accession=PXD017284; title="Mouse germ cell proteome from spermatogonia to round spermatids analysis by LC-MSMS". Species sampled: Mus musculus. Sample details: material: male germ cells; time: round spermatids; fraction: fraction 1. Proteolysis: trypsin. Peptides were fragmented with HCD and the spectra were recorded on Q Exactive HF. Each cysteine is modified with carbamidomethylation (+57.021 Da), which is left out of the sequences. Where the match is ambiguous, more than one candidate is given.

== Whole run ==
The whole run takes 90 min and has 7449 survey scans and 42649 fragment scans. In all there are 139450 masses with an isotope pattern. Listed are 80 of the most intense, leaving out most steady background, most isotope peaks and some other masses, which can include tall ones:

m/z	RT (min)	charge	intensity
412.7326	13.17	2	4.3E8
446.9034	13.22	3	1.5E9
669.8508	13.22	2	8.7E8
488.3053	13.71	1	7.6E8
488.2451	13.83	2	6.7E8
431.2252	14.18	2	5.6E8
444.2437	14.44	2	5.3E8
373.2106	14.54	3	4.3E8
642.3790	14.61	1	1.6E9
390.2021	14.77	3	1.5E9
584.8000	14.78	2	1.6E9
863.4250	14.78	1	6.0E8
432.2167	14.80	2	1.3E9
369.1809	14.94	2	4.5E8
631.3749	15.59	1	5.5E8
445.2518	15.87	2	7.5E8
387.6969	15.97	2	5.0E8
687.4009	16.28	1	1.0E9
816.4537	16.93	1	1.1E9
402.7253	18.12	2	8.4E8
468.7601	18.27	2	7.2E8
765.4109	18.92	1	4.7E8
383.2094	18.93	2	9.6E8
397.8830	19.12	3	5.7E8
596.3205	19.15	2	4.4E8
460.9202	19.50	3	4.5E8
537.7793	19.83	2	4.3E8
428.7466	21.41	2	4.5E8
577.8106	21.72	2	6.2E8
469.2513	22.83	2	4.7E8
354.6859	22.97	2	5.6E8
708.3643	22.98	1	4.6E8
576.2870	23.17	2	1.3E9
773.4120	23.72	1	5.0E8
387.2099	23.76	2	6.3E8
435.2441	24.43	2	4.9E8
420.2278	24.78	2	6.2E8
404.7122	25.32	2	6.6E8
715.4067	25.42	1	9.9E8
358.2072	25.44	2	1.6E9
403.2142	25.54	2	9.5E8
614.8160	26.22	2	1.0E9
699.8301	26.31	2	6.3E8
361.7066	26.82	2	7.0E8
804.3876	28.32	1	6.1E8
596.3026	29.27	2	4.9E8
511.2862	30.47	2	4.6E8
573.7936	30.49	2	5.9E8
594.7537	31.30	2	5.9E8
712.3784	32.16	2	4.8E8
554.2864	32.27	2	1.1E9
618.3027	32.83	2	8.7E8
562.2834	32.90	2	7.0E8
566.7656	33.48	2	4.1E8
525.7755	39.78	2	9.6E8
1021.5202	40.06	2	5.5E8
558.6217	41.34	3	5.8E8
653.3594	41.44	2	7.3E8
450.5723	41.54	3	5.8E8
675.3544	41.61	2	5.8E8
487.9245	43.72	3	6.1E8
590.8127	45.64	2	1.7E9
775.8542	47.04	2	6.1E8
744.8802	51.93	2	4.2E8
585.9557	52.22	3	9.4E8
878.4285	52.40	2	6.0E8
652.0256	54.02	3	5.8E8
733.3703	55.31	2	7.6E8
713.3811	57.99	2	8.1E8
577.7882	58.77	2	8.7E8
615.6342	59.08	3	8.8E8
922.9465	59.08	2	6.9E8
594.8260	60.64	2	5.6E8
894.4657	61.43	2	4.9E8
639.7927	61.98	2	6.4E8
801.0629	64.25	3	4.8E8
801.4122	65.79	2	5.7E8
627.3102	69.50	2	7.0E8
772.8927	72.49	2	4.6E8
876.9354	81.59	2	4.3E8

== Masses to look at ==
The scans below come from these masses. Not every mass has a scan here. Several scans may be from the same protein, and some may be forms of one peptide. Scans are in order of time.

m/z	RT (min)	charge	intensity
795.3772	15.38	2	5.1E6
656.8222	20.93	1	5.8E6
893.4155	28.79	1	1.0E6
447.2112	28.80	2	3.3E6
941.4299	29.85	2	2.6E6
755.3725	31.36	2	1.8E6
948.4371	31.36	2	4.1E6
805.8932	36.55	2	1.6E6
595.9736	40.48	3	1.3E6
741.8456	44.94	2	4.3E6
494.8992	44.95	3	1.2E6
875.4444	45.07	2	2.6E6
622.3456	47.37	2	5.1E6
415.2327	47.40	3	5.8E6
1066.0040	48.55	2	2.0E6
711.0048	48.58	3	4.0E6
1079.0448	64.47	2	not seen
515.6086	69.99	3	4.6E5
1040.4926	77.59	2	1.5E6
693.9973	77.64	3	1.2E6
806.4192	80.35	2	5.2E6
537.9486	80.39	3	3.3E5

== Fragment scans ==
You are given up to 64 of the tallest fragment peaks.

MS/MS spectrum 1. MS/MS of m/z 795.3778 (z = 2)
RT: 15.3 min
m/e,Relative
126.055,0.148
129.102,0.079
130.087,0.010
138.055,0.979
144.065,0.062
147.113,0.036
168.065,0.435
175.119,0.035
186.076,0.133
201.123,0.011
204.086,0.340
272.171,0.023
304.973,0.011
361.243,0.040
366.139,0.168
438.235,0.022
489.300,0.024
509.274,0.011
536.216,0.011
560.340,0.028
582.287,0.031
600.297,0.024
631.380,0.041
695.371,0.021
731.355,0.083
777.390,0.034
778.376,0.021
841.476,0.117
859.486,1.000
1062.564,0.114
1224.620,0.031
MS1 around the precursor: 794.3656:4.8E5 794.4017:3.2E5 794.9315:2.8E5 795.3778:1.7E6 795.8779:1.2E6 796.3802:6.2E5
Match: EVAAQT[Glycan:O-HexNAc2Hex2]LK
ID confidence: very likely
From: Leucine rich repeat containing 37 (Lrrc37, A2A9H6)
Peak assignments: 129.10 y1-H2O | 130.09 y1-NH3 | 138.06 oxonium HexNAc fragment | 144.07 oxonium HexNAc fragment | 147.11 y1 | 168.07 oxonium HexNAc-2H2O | 186.08 oxonium HexNAc-H2O | 201.12 a2 | 204.09 oxonium HexNAc | 361.24 y3 | 366.14 oxonium HexHexNAc | 489.30 y4 | 560.34 y5 | 582.29 b6-H2O | 600.30 b6 | 631.38 y6 | 695.37 b7-H2O | 859.49 Y0 | 1062.56 Y1

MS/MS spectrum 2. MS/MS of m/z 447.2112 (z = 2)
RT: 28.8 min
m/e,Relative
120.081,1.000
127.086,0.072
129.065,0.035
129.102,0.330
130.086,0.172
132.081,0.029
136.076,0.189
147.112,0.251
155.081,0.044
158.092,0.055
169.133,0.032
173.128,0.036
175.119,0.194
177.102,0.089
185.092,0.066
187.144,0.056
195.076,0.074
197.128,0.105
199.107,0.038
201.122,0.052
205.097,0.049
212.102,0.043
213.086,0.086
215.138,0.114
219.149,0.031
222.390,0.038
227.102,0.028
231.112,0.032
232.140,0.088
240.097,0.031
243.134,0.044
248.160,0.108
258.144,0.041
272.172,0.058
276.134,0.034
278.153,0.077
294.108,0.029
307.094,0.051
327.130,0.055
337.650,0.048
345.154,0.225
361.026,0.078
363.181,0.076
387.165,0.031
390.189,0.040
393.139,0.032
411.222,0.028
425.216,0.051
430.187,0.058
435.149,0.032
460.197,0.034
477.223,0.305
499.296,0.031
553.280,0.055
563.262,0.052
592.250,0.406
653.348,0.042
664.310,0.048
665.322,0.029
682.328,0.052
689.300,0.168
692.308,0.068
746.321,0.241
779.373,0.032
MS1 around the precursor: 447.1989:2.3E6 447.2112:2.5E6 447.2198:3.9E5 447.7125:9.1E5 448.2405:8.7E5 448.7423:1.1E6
Match: NPEGAFMK
ID confidence: near certain
From: Leucine rich repeat containing 37 (Lrrc37, A2A9H6)
Peak assignments: 120.08 imm F | 129.10 y1-H2O | 130.09 y1-NH3 | 147.11 y1 | 195.08 b2-NH3 | 212.10 b2 | 276.13 int. GAF | 278.15 y2 | 390.19 y7++ | 425.22 y3 | 553.28 y5 | 664.31 y6-H2O | 682.33 y6 | 779.37 y7
Looks chimeric with: FGPDNMGR, charge 2, m/z 447.20; its peaks: 175.12 y1 | 205.10 b2 | 232.14 y2 | 363.18 y3 | 477.22 y4 | 592.25 y5 | 689.30 y6 | 746.32 y7

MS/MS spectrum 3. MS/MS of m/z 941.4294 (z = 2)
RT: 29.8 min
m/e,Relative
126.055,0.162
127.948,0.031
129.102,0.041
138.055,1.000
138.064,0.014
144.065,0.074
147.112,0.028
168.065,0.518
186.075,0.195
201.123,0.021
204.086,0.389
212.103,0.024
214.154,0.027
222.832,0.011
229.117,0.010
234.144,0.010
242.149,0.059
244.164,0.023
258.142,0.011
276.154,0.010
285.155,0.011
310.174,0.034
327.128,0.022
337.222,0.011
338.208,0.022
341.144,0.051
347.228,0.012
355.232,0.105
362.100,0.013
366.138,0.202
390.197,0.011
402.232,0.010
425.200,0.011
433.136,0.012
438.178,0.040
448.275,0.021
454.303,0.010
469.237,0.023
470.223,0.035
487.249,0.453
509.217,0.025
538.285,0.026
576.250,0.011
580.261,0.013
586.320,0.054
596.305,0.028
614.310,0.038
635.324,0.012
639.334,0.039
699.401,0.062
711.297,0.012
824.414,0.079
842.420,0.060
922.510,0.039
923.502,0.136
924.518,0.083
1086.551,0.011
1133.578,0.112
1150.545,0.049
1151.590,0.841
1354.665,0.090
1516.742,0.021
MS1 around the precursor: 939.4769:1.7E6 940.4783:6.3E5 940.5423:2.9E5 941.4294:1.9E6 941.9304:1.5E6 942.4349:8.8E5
Match: EVVGQT[Glycan:O-HexNAc2Hex2]LDYK
ID confidence: very likely
From: Leucine rich repeat containing 37 (Lrrc37, A2A9H6)
Peak assignments: 129.10 y1-H2O | 138.06 oxonium HexNAc fragment | 144.07 oxonium HexNAc fragment | 147.11 y1 | 168.07 oxonium HexNAc-2H2O | 186.08 oxonium HexNAc-H2O | 201.12 a2 | 204.09 oxonium HexNAc | 229.12 b2 | 285.16 int. VGQ | 310.17 y2 | 366.14 oxonium HexHexNAc | 425.20 y3 | 538.29 y4 | 586.32 a6 | 596.31 b6-H2O | 614.31 b6 | 639.33 y5 | 824.41 y7 | 842.42 b8 | 1151.59 Y0 | 1354.67 Y1

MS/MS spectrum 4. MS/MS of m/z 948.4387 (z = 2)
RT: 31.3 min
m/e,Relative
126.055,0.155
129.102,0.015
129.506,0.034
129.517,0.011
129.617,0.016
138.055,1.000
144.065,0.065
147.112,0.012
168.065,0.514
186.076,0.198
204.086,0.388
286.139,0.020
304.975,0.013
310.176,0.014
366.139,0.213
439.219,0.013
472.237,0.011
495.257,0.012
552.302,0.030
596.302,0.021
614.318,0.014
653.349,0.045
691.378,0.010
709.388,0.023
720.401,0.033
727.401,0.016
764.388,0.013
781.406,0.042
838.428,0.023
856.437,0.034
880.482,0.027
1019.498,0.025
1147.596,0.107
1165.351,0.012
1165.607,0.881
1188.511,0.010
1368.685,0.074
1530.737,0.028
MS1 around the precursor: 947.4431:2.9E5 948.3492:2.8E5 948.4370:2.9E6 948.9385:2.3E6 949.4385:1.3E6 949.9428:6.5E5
Match: EGVVQT[Glycan:O-HexNAc2Hex2]LEYK
ID confidence: very likely
From: Leucine rich repeat containing 37 (Lrrc37, A2A9H6)
Peak assignments: 129.10 y1-H2O | 138.06 oxonium HexNAc fragment | 144.07 oxonium HexNAc fragment | 147.11 y1 | 168.07 oxonium HexNAc-2H2O | 186.08 oxonium HexNAc-H2O | 204.09 oxonium HexNAc | 286.14 b3 | 310.18 y2 | 366.14 oxonium HexHexNAc | 439.22 y3 | 472.24 int. QTLE | 495.26 b5-H2O | 552.30 y4 | 596.30 b6-H2O | 614.32 b6 | 653.35 y5 | 709.39 b7-H2O | 727.40 b7 | 764.39 y6-NH3 | 781.41 y6 | 838.43 b8-H2O | 856.44 b8 | 880.48 y7 | 1019.50 b9 | 1165.61 Y0 | 1368.69 Y1

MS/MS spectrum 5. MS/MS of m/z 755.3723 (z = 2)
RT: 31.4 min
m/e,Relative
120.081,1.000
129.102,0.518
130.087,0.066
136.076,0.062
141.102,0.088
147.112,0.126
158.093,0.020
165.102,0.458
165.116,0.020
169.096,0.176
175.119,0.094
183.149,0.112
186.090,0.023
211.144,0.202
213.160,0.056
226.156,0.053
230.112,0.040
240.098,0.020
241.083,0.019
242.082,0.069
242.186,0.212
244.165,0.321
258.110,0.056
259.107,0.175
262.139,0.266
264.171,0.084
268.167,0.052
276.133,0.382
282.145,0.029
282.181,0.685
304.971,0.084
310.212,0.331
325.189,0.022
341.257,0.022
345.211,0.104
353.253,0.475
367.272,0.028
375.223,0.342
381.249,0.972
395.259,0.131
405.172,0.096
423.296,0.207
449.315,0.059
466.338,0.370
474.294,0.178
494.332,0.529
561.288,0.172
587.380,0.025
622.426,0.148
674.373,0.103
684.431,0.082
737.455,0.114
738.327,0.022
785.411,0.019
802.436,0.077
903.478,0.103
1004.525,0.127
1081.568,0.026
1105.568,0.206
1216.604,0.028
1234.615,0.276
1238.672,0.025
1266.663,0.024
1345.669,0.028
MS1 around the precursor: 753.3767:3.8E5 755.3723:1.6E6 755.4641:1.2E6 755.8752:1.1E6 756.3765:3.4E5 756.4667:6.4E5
Match: FQETTTQISETPK
ID confidence: near certain
From: Leucine rich repeat containing 37 (Lrrc37, A2A9H6)
Peak assignments: 120.08 imm F | 129.10 y1-H2O | 130.09 y1-NH3 | 147.11 y1 | 226.16 y2-H2O | 244.17 y2 | 259.11 b2-NH3 | 276.13 b2 | 345.21 y3 | 405.17 b3 | 561.29 y5 | 674.37 y6 | 785.41 y7-NH3 | 802.44 y7 | 903.48 y8 | 1004.53 y9 | 1105.57 y10 | 1216.60 y11-H2O | 1234.62 y11

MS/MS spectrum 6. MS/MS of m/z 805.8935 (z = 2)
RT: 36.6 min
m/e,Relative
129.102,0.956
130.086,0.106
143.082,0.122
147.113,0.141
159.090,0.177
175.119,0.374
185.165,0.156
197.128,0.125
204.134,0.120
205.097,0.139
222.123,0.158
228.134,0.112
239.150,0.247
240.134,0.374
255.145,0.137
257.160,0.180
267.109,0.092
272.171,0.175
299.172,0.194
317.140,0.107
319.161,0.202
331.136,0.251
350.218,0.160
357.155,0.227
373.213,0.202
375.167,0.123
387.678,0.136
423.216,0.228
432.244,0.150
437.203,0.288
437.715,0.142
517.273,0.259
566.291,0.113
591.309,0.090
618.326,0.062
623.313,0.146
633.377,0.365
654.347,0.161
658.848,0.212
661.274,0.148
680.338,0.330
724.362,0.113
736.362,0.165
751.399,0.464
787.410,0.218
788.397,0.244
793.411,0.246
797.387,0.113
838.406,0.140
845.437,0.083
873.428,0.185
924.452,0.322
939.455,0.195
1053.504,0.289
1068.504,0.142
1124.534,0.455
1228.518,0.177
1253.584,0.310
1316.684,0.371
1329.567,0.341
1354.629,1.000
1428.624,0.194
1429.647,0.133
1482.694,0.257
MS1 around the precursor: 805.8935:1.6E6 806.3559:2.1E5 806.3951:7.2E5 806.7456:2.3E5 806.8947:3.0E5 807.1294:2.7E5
Match: KQTEAEMLYGSTPR
ID confidence: near certain
From: Protein regulator of cytokinesis 1 (Prc1, Q99K43)
Peak assignments: 175.12 y1 | 239.15 b2-H2O | 240.13 b2-NH3 | 255.15 y2-NH3 | 257.16 b2 | 272.17 y2 | 373.21 y3 | 517.27 y5 | 680.34 y6 | 793.41 y7 | 797.39 precursor-NH3++ | 924.45 y8 | 1053.50 y9 | 1124.53 y10 | 1253.58 y11 | 1354.63 y12 | 1482.69 y13
Looks chimeric with: VLHEAEGHIVTCETNTGEVYR, charge 3, m/z 805.38; its peaks: 350.22 b3 | 566.29 y4 | 623.31 y5 | 724.36 y6 | 736.36 b7 | 838.41 y7 | 939.46 y8 | 1228.52 y10 | 1329.57 y11

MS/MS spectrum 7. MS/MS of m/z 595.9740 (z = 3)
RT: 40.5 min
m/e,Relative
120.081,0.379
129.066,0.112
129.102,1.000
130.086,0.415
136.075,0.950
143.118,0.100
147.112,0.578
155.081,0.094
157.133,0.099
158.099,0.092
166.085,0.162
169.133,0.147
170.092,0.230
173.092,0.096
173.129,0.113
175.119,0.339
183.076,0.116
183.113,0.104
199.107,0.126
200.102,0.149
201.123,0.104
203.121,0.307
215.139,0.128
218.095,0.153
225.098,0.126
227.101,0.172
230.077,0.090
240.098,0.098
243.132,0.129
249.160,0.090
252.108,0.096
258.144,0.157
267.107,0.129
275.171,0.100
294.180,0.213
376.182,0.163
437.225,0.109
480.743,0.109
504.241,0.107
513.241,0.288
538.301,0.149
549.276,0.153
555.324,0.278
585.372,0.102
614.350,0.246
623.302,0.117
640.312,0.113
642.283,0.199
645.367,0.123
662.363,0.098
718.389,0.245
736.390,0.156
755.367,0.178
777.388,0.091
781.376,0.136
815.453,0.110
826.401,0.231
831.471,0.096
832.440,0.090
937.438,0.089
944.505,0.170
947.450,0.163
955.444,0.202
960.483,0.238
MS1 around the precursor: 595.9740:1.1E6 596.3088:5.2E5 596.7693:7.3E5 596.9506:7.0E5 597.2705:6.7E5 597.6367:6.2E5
Match: KVQQAYLEALEHNDK
ID confidence: near certain
From: GI:13385330 (1700010I14Rik, Q7TPG0)
Peak assignments: 129.10 y1-H2O | 130.09 y1-NH3 | 136.08 imm Y | 147.11 y1 | 376.18 y3 | 513.24 y4 | 538.30 b5-NH3 | 555.32 b5 | 642.28 y5 | 718.39 b6 | 755.37 y6 | 826.40 y7 | 831.47 b7 | 937.44 y8-H2O | 955.44 y8

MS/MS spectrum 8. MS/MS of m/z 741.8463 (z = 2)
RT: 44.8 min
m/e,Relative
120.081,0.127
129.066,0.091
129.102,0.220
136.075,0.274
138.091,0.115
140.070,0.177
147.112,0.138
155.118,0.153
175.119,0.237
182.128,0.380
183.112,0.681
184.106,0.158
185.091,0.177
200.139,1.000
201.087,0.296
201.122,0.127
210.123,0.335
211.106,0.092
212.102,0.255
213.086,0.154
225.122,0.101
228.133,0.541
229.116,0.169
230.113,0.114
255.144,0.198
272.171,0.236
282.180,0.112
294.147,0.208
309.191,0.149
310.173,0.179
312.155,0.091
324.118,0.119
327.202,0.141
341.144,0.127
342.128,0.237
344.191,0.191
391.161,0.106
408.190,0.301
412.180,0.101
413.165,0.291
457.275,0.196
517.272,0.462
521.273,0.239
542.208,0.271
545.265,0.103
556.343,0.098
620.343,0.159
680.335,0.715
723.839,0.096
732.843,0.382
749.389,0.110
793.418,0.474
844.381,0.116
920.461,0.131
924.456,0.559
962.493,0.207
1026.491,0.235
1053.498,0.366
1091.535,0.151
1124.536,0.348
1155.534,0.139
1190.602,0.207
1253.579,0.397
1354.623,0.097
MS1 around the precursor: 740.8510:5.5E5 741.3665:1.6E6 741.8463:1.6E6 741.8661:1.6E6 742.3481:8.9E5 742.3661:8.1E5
Compared with scan 6, the neutral mass is about 128.09 Da lighter. The peaks in common include that scan's y5, y6, y7, y8, y9, y10, y11 and y12.
Match: QTEAEMLYGSTPR
ID confidence: near certain
From: Protein regulator of cytokinesis 1 (Prc1, Q99K43)
Peak assignments: 136.08 imm Y | 175.12 y1 | 201.09 int. EA | 212.10 b2-H2O | 213.09 b2-NH3 | 230.11 b2 | 255.14 y2-NH3 | 272.17 y2 | 341.14 b3-H2O | 342.13 b3-NH3 | 412.18 b4-H2O | 413.17 b4-NH3 | 517.27 y5 | 542.21 b5-NH3 | 680.34 y6 | 732.84 precursor-H2O++ | 793.42 y7 | 924.46 y8 | 1053.50 y9 | 1124.54 y10 | 1253.58 y11 | 1354.62 y12
Looks chimeric with: QVVEGGYEVLNM[Oxidation]K, charge 2, m/z 741.37; its peaks: 147.11 y1 | 228.13 b2 | 294.15 y2 | 327.20 b3 | 408.19 y3 | 521.27 y4 | 620.34 y5 | 1026.49 y9 | 1155.53 y10

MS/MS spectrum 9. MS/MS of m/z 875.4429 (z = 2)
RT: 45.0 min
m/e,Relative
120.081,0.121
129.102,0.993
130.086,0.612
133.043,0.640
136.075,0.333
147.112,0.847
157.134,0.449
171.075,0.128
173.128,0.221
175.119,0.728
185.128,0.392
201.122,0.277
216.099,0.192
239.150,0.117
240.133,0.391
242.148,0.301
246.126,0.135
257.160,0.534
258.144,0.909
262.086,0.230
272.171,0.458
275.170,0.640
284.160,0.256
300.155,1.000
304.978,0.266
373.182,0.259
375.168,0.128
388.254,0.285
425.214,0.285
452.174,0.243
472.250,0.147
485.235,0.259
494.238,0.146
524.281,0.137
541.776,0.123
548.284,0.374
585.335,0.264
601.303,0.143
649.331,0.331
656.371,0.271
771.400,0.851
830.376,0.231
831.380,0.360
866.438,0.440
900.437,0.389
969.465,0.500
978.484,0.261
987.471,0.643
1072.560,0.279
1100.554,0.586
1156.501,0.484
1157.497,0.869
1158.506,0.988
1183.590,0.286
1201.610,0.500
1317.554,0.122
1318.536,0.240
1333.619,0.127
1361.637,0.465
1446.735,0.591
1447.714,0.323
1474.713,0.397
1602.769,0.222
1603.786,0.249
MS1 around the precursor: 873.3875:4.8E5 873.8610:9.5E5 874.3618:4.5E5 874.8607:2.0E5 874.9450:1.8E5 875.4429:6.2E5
Match: RSEVLADESITCLQK selected as M+1
ID confidence: near certain
From: Protein regulator of cytokinesis 1 (Prc1, Q99K43)
Peak assignments: 129.10 y1-H2O | 130.09 y1-NH3 | 133.04 imm C(cam) | 147.11 y1 | 157.13 int. LA-CO | 173.13 int. SI-CO | 185.13 int. LA | 201.12 int. SI | 242.15 int. LQ | 257.16 y2-H2O | 258.14 y2-NH3 | 262.09 int. TC | 275.17 y2 | 300.16 int. LAD | 373.18 b3 | 375.17 int. ITC | 388.25 y3 | 472.25 b4 | 485.24 b9-H2O++ | 494.24 b9++ | 541.78 b10-H2O++ | 548.28 y4 | 585.34 b5 | 601.30 b11++ | 649.33 y5 | 656.37 b6 | 771.40 b7 | 866.44 precursor-NH3++ | 900.44 b8 | 969.47 b9-H2O | 978.48 y8 | 987.47 b9 | 1072.56 a10 | 1100.55 b10 | 1183.59 b11-H2O | 1201.61 b11 | 1361.64 b12 | 1474.71 b13 | 1602.77 b14 | 1603.79 b14 M+1

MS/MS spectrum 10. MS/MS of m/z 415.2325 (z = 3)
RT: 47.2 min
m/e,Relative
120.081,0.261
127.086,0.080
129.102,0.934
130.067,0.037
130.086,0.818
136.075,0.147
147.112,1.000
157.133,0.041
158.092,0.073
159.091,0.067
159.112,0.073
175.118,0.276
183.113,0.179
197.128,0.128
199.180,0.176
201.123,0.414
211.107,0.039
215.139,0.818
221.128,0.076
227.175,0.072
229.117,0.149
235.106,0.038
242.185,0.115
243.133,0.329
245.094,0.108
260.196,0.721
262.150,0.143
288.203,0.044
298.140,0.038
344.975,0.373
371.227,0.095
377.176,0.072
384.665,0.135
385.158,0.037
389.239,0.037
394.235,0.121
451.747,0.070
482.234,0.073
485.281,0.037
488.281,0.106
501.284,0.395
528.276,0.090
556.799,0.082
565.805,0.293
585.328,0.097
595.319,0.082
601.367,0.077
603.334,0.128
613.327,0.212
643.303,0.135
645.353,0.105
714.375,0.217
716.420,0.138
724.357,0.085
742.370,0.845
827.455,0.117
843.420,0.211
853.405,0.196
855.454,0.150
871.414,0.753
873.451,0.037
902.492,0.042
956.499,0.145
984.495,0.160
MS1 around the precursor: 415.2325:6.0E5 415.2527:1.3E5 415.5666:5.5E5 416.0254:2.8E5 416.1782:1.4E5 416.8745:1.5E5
Match: LEVDRLEELK
ID confidence: near certain
From: Protein regulator of cytokinesis 1 (Prc1, Q99K43)
Peak assignments: 129.10 y1-H2O | 130.09 y1-NH3 | 147.11 y1 | 201.12 int. EV-CO | 211.11 int. EV-H2O | 215.14 a2 | 229.12 int. EV | 242.19 y2-H2O | 243.13 b2 | 260.20 y2 | 371.23 y3-H2O | 389.24 y3 | 394.24 y6++ | 451.75 y7++ | 501.28 y8++ | 528.28 int. RLEE | 556.80 y9-H2O++ | 565.81 y9++ | 595.32 b5-H2O | 613.33 b5 | 827.46 a7 | 855.45 b7 | 902.49 y7 | 956.50 a8 | 984.50 b8

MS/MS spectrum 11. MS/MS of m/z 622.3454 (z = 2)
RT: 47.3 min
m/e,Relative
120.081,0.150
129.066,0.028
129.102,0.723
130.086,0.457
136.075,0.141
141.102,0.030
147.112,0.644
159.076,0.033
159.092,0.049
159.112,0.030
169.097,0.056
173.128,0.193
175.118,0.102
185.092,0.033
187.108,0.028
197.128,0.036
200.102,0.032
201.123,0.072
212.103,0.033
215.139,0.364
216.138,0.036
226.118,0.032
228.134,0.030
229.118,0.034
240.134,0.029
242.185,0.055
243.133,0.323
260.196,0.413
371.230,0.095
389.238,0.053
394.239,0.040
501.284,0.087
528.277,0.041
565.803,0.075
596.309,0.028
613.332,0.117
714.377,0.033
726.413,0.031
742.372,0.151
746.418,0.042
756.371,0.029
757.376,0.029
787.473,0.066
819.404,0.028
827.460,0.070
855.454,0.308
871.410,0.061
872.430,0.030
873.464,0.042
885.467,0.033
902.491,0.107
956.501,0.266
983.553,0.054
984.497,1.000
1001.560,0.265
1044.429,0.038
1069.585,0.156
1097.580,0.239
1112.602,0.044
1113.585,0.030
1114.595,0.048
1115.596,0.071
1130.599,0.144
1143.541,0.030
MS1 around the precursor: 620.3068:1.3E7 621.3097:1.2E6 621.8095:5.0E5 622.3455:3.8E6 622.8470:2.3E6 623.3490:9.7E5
The same neutral mass as scan 10, in a different charge state and at about the same time. Shared peaks include that scan's b8, y1, y2, y3, y6++, y7, y8++ and y9++.
Match: LEVDRLEELK
ID confidence: near certain
From: Protein regulator of cytokinesis 1 (Prc1, Q99K43)
Peak assignments: 129.10 y1-H2O | 130.09 y1-NH3 | 147.11 y1 | 201.12 int. EV-CO | 215.14 a2 | 229.12 int. EV | 242.19 y2-H2O | 243.13 b2 | 260.20 y2 | 371.23 y3-H2O | 389.24 y3 | 394.24 y6++ | 501.28 y8++ | 528.28 int. RLEE | 565.80 y9++ | 613.33 b5 | 726.41 b6 | 787.47 y6 | 827.46 a7 | 855.45 b7 | 885.47 y7-NH3 | 902.49 y7 | 956.50 a8 | 983.55 y8-H2O | 984.50 b8 | 1001.56 y8 | 1069.59 a9 | 1097.58 b9 | 1113.59 y9-NH3 | 1130.60 y9

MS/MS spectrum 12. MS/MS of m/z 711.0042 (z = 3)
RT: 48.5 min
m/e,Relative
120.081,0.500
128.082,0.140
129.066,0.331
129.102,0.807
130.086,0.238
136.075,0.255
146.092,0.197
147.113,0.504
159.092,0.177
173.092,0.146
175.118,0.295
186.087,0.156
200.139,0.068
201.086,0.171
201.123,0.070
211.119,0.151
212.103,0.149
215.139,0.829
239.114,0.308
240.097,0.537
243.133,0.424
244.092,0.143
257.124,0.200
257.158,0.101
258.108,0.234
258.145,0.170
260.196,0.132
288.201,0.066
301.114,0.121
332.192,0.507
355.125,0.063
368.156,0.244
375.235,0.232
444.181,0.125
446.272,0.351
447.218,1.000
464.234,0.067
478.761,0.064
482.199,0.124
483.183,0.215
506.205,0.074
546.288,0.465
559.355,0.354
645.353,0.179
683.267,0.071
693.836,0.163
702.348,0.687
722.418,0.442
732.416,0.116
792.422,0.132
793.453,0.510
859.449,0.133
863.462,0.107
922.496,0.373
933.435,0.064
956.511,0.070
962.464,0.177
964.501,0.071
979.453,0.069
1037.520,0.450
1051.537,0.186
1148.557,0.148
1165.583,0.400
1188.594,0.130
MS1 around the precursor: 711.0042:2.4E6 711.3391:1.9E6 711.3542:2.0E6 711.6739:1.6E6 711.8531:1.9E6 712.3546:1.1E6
Match: IEQWEQEHSTAFVVN[Deamidated]GQK
ID confidence: near certain
From: Protein regulator of cytokinesis 1 (Prc1, Q99K43)
Peak assignments: 120.08 imm F | 129.10 y1-H2O | 130.09 y1-NH3 | 147.11 y1 | 159.09 imm W | 215.14 a2 | 243.13 b2 | 257.16 y2-H2O | 258.15 y2-NH3 | 301.11 int. N[Deamidated]GQ | 332.19 y3 | 447.22 y4 | 482.20 int. QEHS | 546.29 y5 | 645.35 y6 | 792.42 y7 | 863.46 y8 | 964.50 y9 | 1051.54 y10 | 1188.59 y11

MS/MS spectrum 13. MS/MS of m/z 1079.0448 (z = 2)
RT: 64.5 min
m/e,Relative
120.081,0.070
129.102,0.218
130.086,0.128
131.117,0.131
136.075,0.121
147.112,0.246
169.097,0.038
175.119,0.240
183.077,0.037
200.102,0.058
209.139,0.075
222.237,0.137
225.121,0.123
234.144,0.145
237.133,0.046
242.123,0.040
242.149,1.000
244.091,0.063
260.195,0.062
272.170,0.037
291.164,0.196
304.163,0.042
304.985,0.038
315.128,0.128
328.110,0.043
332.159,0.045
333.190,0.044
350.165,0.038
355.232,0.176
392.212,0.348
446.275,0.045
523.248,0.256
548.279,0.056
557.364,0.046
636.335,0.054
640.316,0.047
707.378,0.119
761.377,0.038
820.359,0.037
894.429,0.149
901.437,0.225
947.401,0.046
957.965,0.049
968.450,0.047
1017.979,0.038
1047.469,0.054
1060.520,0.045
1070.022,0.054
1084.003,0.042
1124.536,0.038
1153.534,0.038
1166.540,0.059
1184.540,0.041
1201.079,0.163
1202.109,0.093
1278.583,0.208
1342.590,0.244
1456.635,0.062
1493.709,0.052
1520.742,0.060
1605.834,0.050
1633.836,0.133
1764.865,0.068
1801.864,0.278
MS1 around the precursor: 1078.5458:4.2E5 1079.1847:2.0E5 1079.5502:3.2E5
Match: LQIPEEEREPVEAIMTGSK selected as M+1
ID confidence: near certain
From: Protein regulator of cytokinesis 1 (Prc1, Q99K43)
Peak assignments: 129.10 y1-H2O | 130.09 y1-NH3 | 147.11 y1 | 225.12 b2-NH3 | 234.14 y2 | 242.15 b2 | 291.16 y3 | 355.23 b3 | 392.21 y4 | 523.25 y5 | 636.34 y6 | 707.38 y7 | 901.44 y16++ | 957.97 y17++ | 1070.02 precursor-NH3++ | 1124.54 b9 | 1520.74 b13 | 1605.83 a14 | 1633.84 b14 | 1764.87 b15 | 1801.86 y16

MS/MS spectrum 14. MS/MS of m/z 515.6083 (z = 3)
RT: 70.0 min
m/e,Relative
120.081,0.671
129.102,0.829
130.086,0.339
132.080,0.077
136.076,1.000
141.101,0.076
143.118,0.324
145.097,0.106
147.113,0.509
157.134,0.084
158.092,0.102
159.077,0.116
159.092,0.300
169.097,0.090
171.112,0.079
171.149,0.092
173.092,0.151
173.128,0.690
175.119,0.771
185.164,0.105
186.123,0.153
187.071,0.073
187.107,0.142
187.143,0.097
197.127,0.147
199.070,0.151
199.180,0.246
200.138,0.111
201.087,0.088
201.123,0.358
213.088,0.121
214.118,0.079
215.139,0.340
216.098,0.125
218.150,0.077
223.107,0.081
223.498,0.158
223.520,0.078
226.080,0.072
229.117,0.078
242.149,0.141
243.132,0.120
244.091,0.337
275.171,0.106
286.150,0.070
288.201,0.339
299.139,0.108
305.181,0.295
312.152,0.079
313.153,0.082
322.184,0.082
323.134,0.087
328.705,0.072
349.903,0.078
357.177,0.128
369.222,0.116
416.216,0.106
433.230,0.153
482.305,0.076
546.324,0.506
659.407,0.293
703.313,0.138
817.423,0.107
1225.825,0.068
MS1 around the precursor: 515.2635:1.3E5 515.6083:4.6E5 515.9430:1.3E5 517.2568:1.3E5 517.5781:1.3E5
Match: NELEAESLLLQSAK
ID confidence: near certain
From: GI:13385330 (1700010I14Rik, Q7TPG0)
Peak assignments: 129.10 y1-H2O | 130.09 y1-NH3 | 147.11 y1 | 200.14 y2-H2O | 201.12 y2-NH3 | 216.10 a2 | 218.15 y2 | 226.08 b2-H2O | 244.09 b2 | 305.18 y3 | 357.18 b3 | 416.22 y4-NH3 | 546.32 y5 | 659.41 y6

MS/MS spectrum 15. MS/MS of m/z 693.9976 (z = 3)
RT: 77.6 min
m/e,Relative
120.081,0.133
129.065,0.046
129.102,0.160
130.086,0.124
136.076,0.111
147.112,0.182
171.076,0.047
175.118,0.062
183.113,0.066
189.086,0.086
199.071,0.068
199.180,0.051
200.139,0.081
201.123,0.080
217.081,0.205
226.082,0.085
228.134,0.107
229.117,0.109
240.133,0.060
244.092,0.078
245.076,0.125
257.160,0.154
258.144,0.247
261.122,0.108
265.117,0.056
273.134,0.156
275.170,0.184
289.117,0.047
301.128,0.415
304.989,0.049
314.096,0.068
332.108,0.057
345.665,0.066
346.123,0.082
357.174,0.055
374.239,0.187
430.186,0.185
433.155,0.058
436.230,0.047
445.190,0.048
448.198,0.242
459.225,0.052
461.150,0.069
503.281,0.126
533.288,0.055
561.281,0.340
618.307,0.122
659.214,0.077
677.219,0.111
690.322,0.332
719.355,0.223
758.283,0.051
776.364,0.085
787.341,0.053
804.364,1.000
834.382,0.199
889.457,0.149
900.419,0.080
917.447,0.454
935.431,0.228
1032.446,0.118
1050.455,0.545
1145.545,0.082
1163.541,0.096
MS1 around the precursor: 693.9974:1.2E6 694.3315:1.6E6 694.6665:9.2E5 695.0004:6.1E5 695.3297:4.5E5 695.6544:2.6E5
Match: HYFLENLLDTDTDEVQK
ID confidence: near certain
From: Leucine rich repeat containing 37 (Lrrc37, A2A9H6)
Peak assignments: 120.08 imm F | 129.10 y1-H2O | 130.09 y1-NH3 | 136.08 imm Y | 147.11 y1 | 189.09 int. DT-CO | 199.07 int. DT-H2O | 200.14 int. NL-CO | 201.12 int. LD-CO | 217.08 int. DT | 226.08 int. EN-H2O | 228.13 int. NL | 229.12 int. LD | 244.09 int. EN | 245.08 int. DE | 257.16 y2-H2O | 258.14 y2-NH3 | 273.13 a2 | 275.17 y2 | 301.13 b2 | 314.10 int. DTD-H2O | 332.11 int. DTD | 345.67 b5++ | 346.12 int. TDE | 357.17 int. LEN | 374.24 y3 | 430.19 b3-H2O | 433.16 int. DTDT | 445.19 int. LDTD | 448.20 b3 | 459.23 b7++ | 461.15 int. DTDE | 503.28 y4 | 533.29 a4 | 561.28 b4 | 618.31 y5 | 690.32 b5 | 719.36 y6 | 787.34 b6-NH3 | 804.36 b6 | 834.38 y7 | 889.46 a7 | 900.42 b7-NH3 | 917.45 b7 | 935.43 y8 | 1032.45 y9-H2O | 1050.46 y9 | 1163.54 y10

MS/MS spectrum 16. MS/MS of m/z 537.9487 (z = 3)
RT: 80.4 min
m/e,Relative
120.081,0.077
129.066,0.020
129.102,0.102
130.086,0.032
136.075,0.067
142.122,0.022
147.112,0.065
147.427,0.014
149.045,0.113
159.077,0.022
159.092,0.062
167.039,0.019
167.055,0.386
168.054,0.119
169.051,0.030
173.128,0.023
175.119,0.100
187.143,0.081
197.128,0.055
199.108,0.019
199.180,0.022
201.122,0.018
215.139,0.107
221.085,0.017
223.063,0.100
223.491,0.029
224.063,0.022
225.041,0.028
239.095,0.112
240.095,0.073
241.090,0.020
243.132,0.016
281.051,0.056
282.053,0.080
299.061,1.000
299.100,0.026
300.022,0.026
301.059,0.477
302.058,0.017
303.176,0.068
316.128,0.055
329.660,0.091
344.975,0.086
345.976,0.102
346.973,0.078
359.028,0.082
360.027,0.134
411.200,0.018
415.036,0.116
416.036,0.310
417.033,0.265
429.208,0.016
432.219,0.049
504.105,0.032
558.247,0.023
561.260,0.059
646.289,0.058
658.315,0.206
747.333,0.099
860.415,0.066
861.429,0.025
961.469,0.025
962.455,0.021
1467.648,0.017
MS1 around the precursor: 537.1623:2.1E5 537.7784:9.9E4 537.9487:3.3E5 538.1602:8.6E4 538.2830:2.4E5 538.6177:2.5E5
Match: EIWELIGIPEEQR
ID confidence: very likely
From: Protein regulator of cytokinesis 1 (Prc1, Q99K43)
Peak assignments: 159.09 imm W | 175.12 y1 | 215.14 a2 | 243.13 b2 | 303.18 y2 | 329.66 y5++ | 411.20 b3-H2O | 429.21 b3 | 432.22 y3 | 558.25 b4 | 561.26 y4 | 658.32 y5

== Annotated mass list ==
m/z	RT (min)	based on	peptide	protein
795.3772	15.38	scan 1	EVAAQT[Glycan:O-HexNAc2Hex2]LK	Lrrc37
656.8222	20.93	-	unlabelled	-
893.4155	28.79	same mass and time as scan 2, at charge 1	NPEGAFMK	Lrrc37
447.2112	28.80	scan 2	NPEGAFMK	Lrrc37
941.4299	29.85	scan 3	EVVGQT[Glycan:O-HexNAc2Hex2]LDYK	Lrrc37
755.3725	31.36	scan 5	FQETTTQISETPK	Lrrc37
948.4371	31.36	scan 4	EGVVQT[Glycan:O-HexNAc2Hex2]LEYK	Lrrc37
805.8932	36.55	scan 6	KQTEAEMLYGSTPR	Prc1
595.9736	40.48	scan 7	KVQQAYLEALEHNDK	GI:13385330 (Q7TPG0)
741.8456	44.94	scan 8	QTEAEMLYGSTPR	Prc1
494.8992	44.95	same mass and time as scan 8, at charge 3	QTEAEMLYGSTPR	Prc1
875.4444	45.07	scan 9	RSEVLADESITCLQK selected as M+1	Prc1
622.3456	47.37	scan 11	LEVDRLEELK	Prc1
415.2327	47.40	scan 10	LEVDRLEELK	Prc1
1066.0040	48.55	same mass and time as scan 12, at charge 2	IEQWEQEHSTAFVVN[Deamidated]GQK	Prc1
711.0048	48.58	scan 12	IEQWEQEHSTAFVVN[Deamidated]GQK	Prc1
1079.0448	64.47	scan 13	LQIPEEEREPVEAIMTGSK selected as M+1	Prc1
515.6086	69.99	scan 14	NELEAESLLLQSAK	GI:13385330 (Q7TPG0)
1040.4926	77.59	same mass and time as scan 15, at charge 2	HYFLENLLDTDTDEVQK	Lrrc37
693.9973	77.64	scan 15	HYFLENLLDTDTDEVQK	Lrrc37
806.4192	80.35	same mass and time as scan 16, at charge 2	EIWELIGIPEEQR	Prc1
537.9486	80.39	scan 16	EIWELIGIPEEQR	Prc1

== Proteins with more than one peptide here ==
- Scans 1, 2, 3, 4, 5 and 15: 6 peptides of Leucine rich repeat containing 37 (Lrrc37, A2A9H6). These scans cover residues 1265-1277, 2041-2048, 2148-2157, 2468-2477, 2950-2957 and 3073-3089 of its 3643 residues.
- Scans 6, 8, 9, 10, 11, 12, 13 and 16: 7 peptides of Protein regulator of cytokinesis 1 (Prc1, Q99K43). These scans cover residues 3-17, 24-36, 250-268, 277-286, 410-427 and 456-469 of its 603 residues.
- Scans 7 and 14: 2 peptides of GI:13385330 (1700010I14Rik, Q7TPG0). These scans cover residues 333-347 and 350-363 of its 532 residues.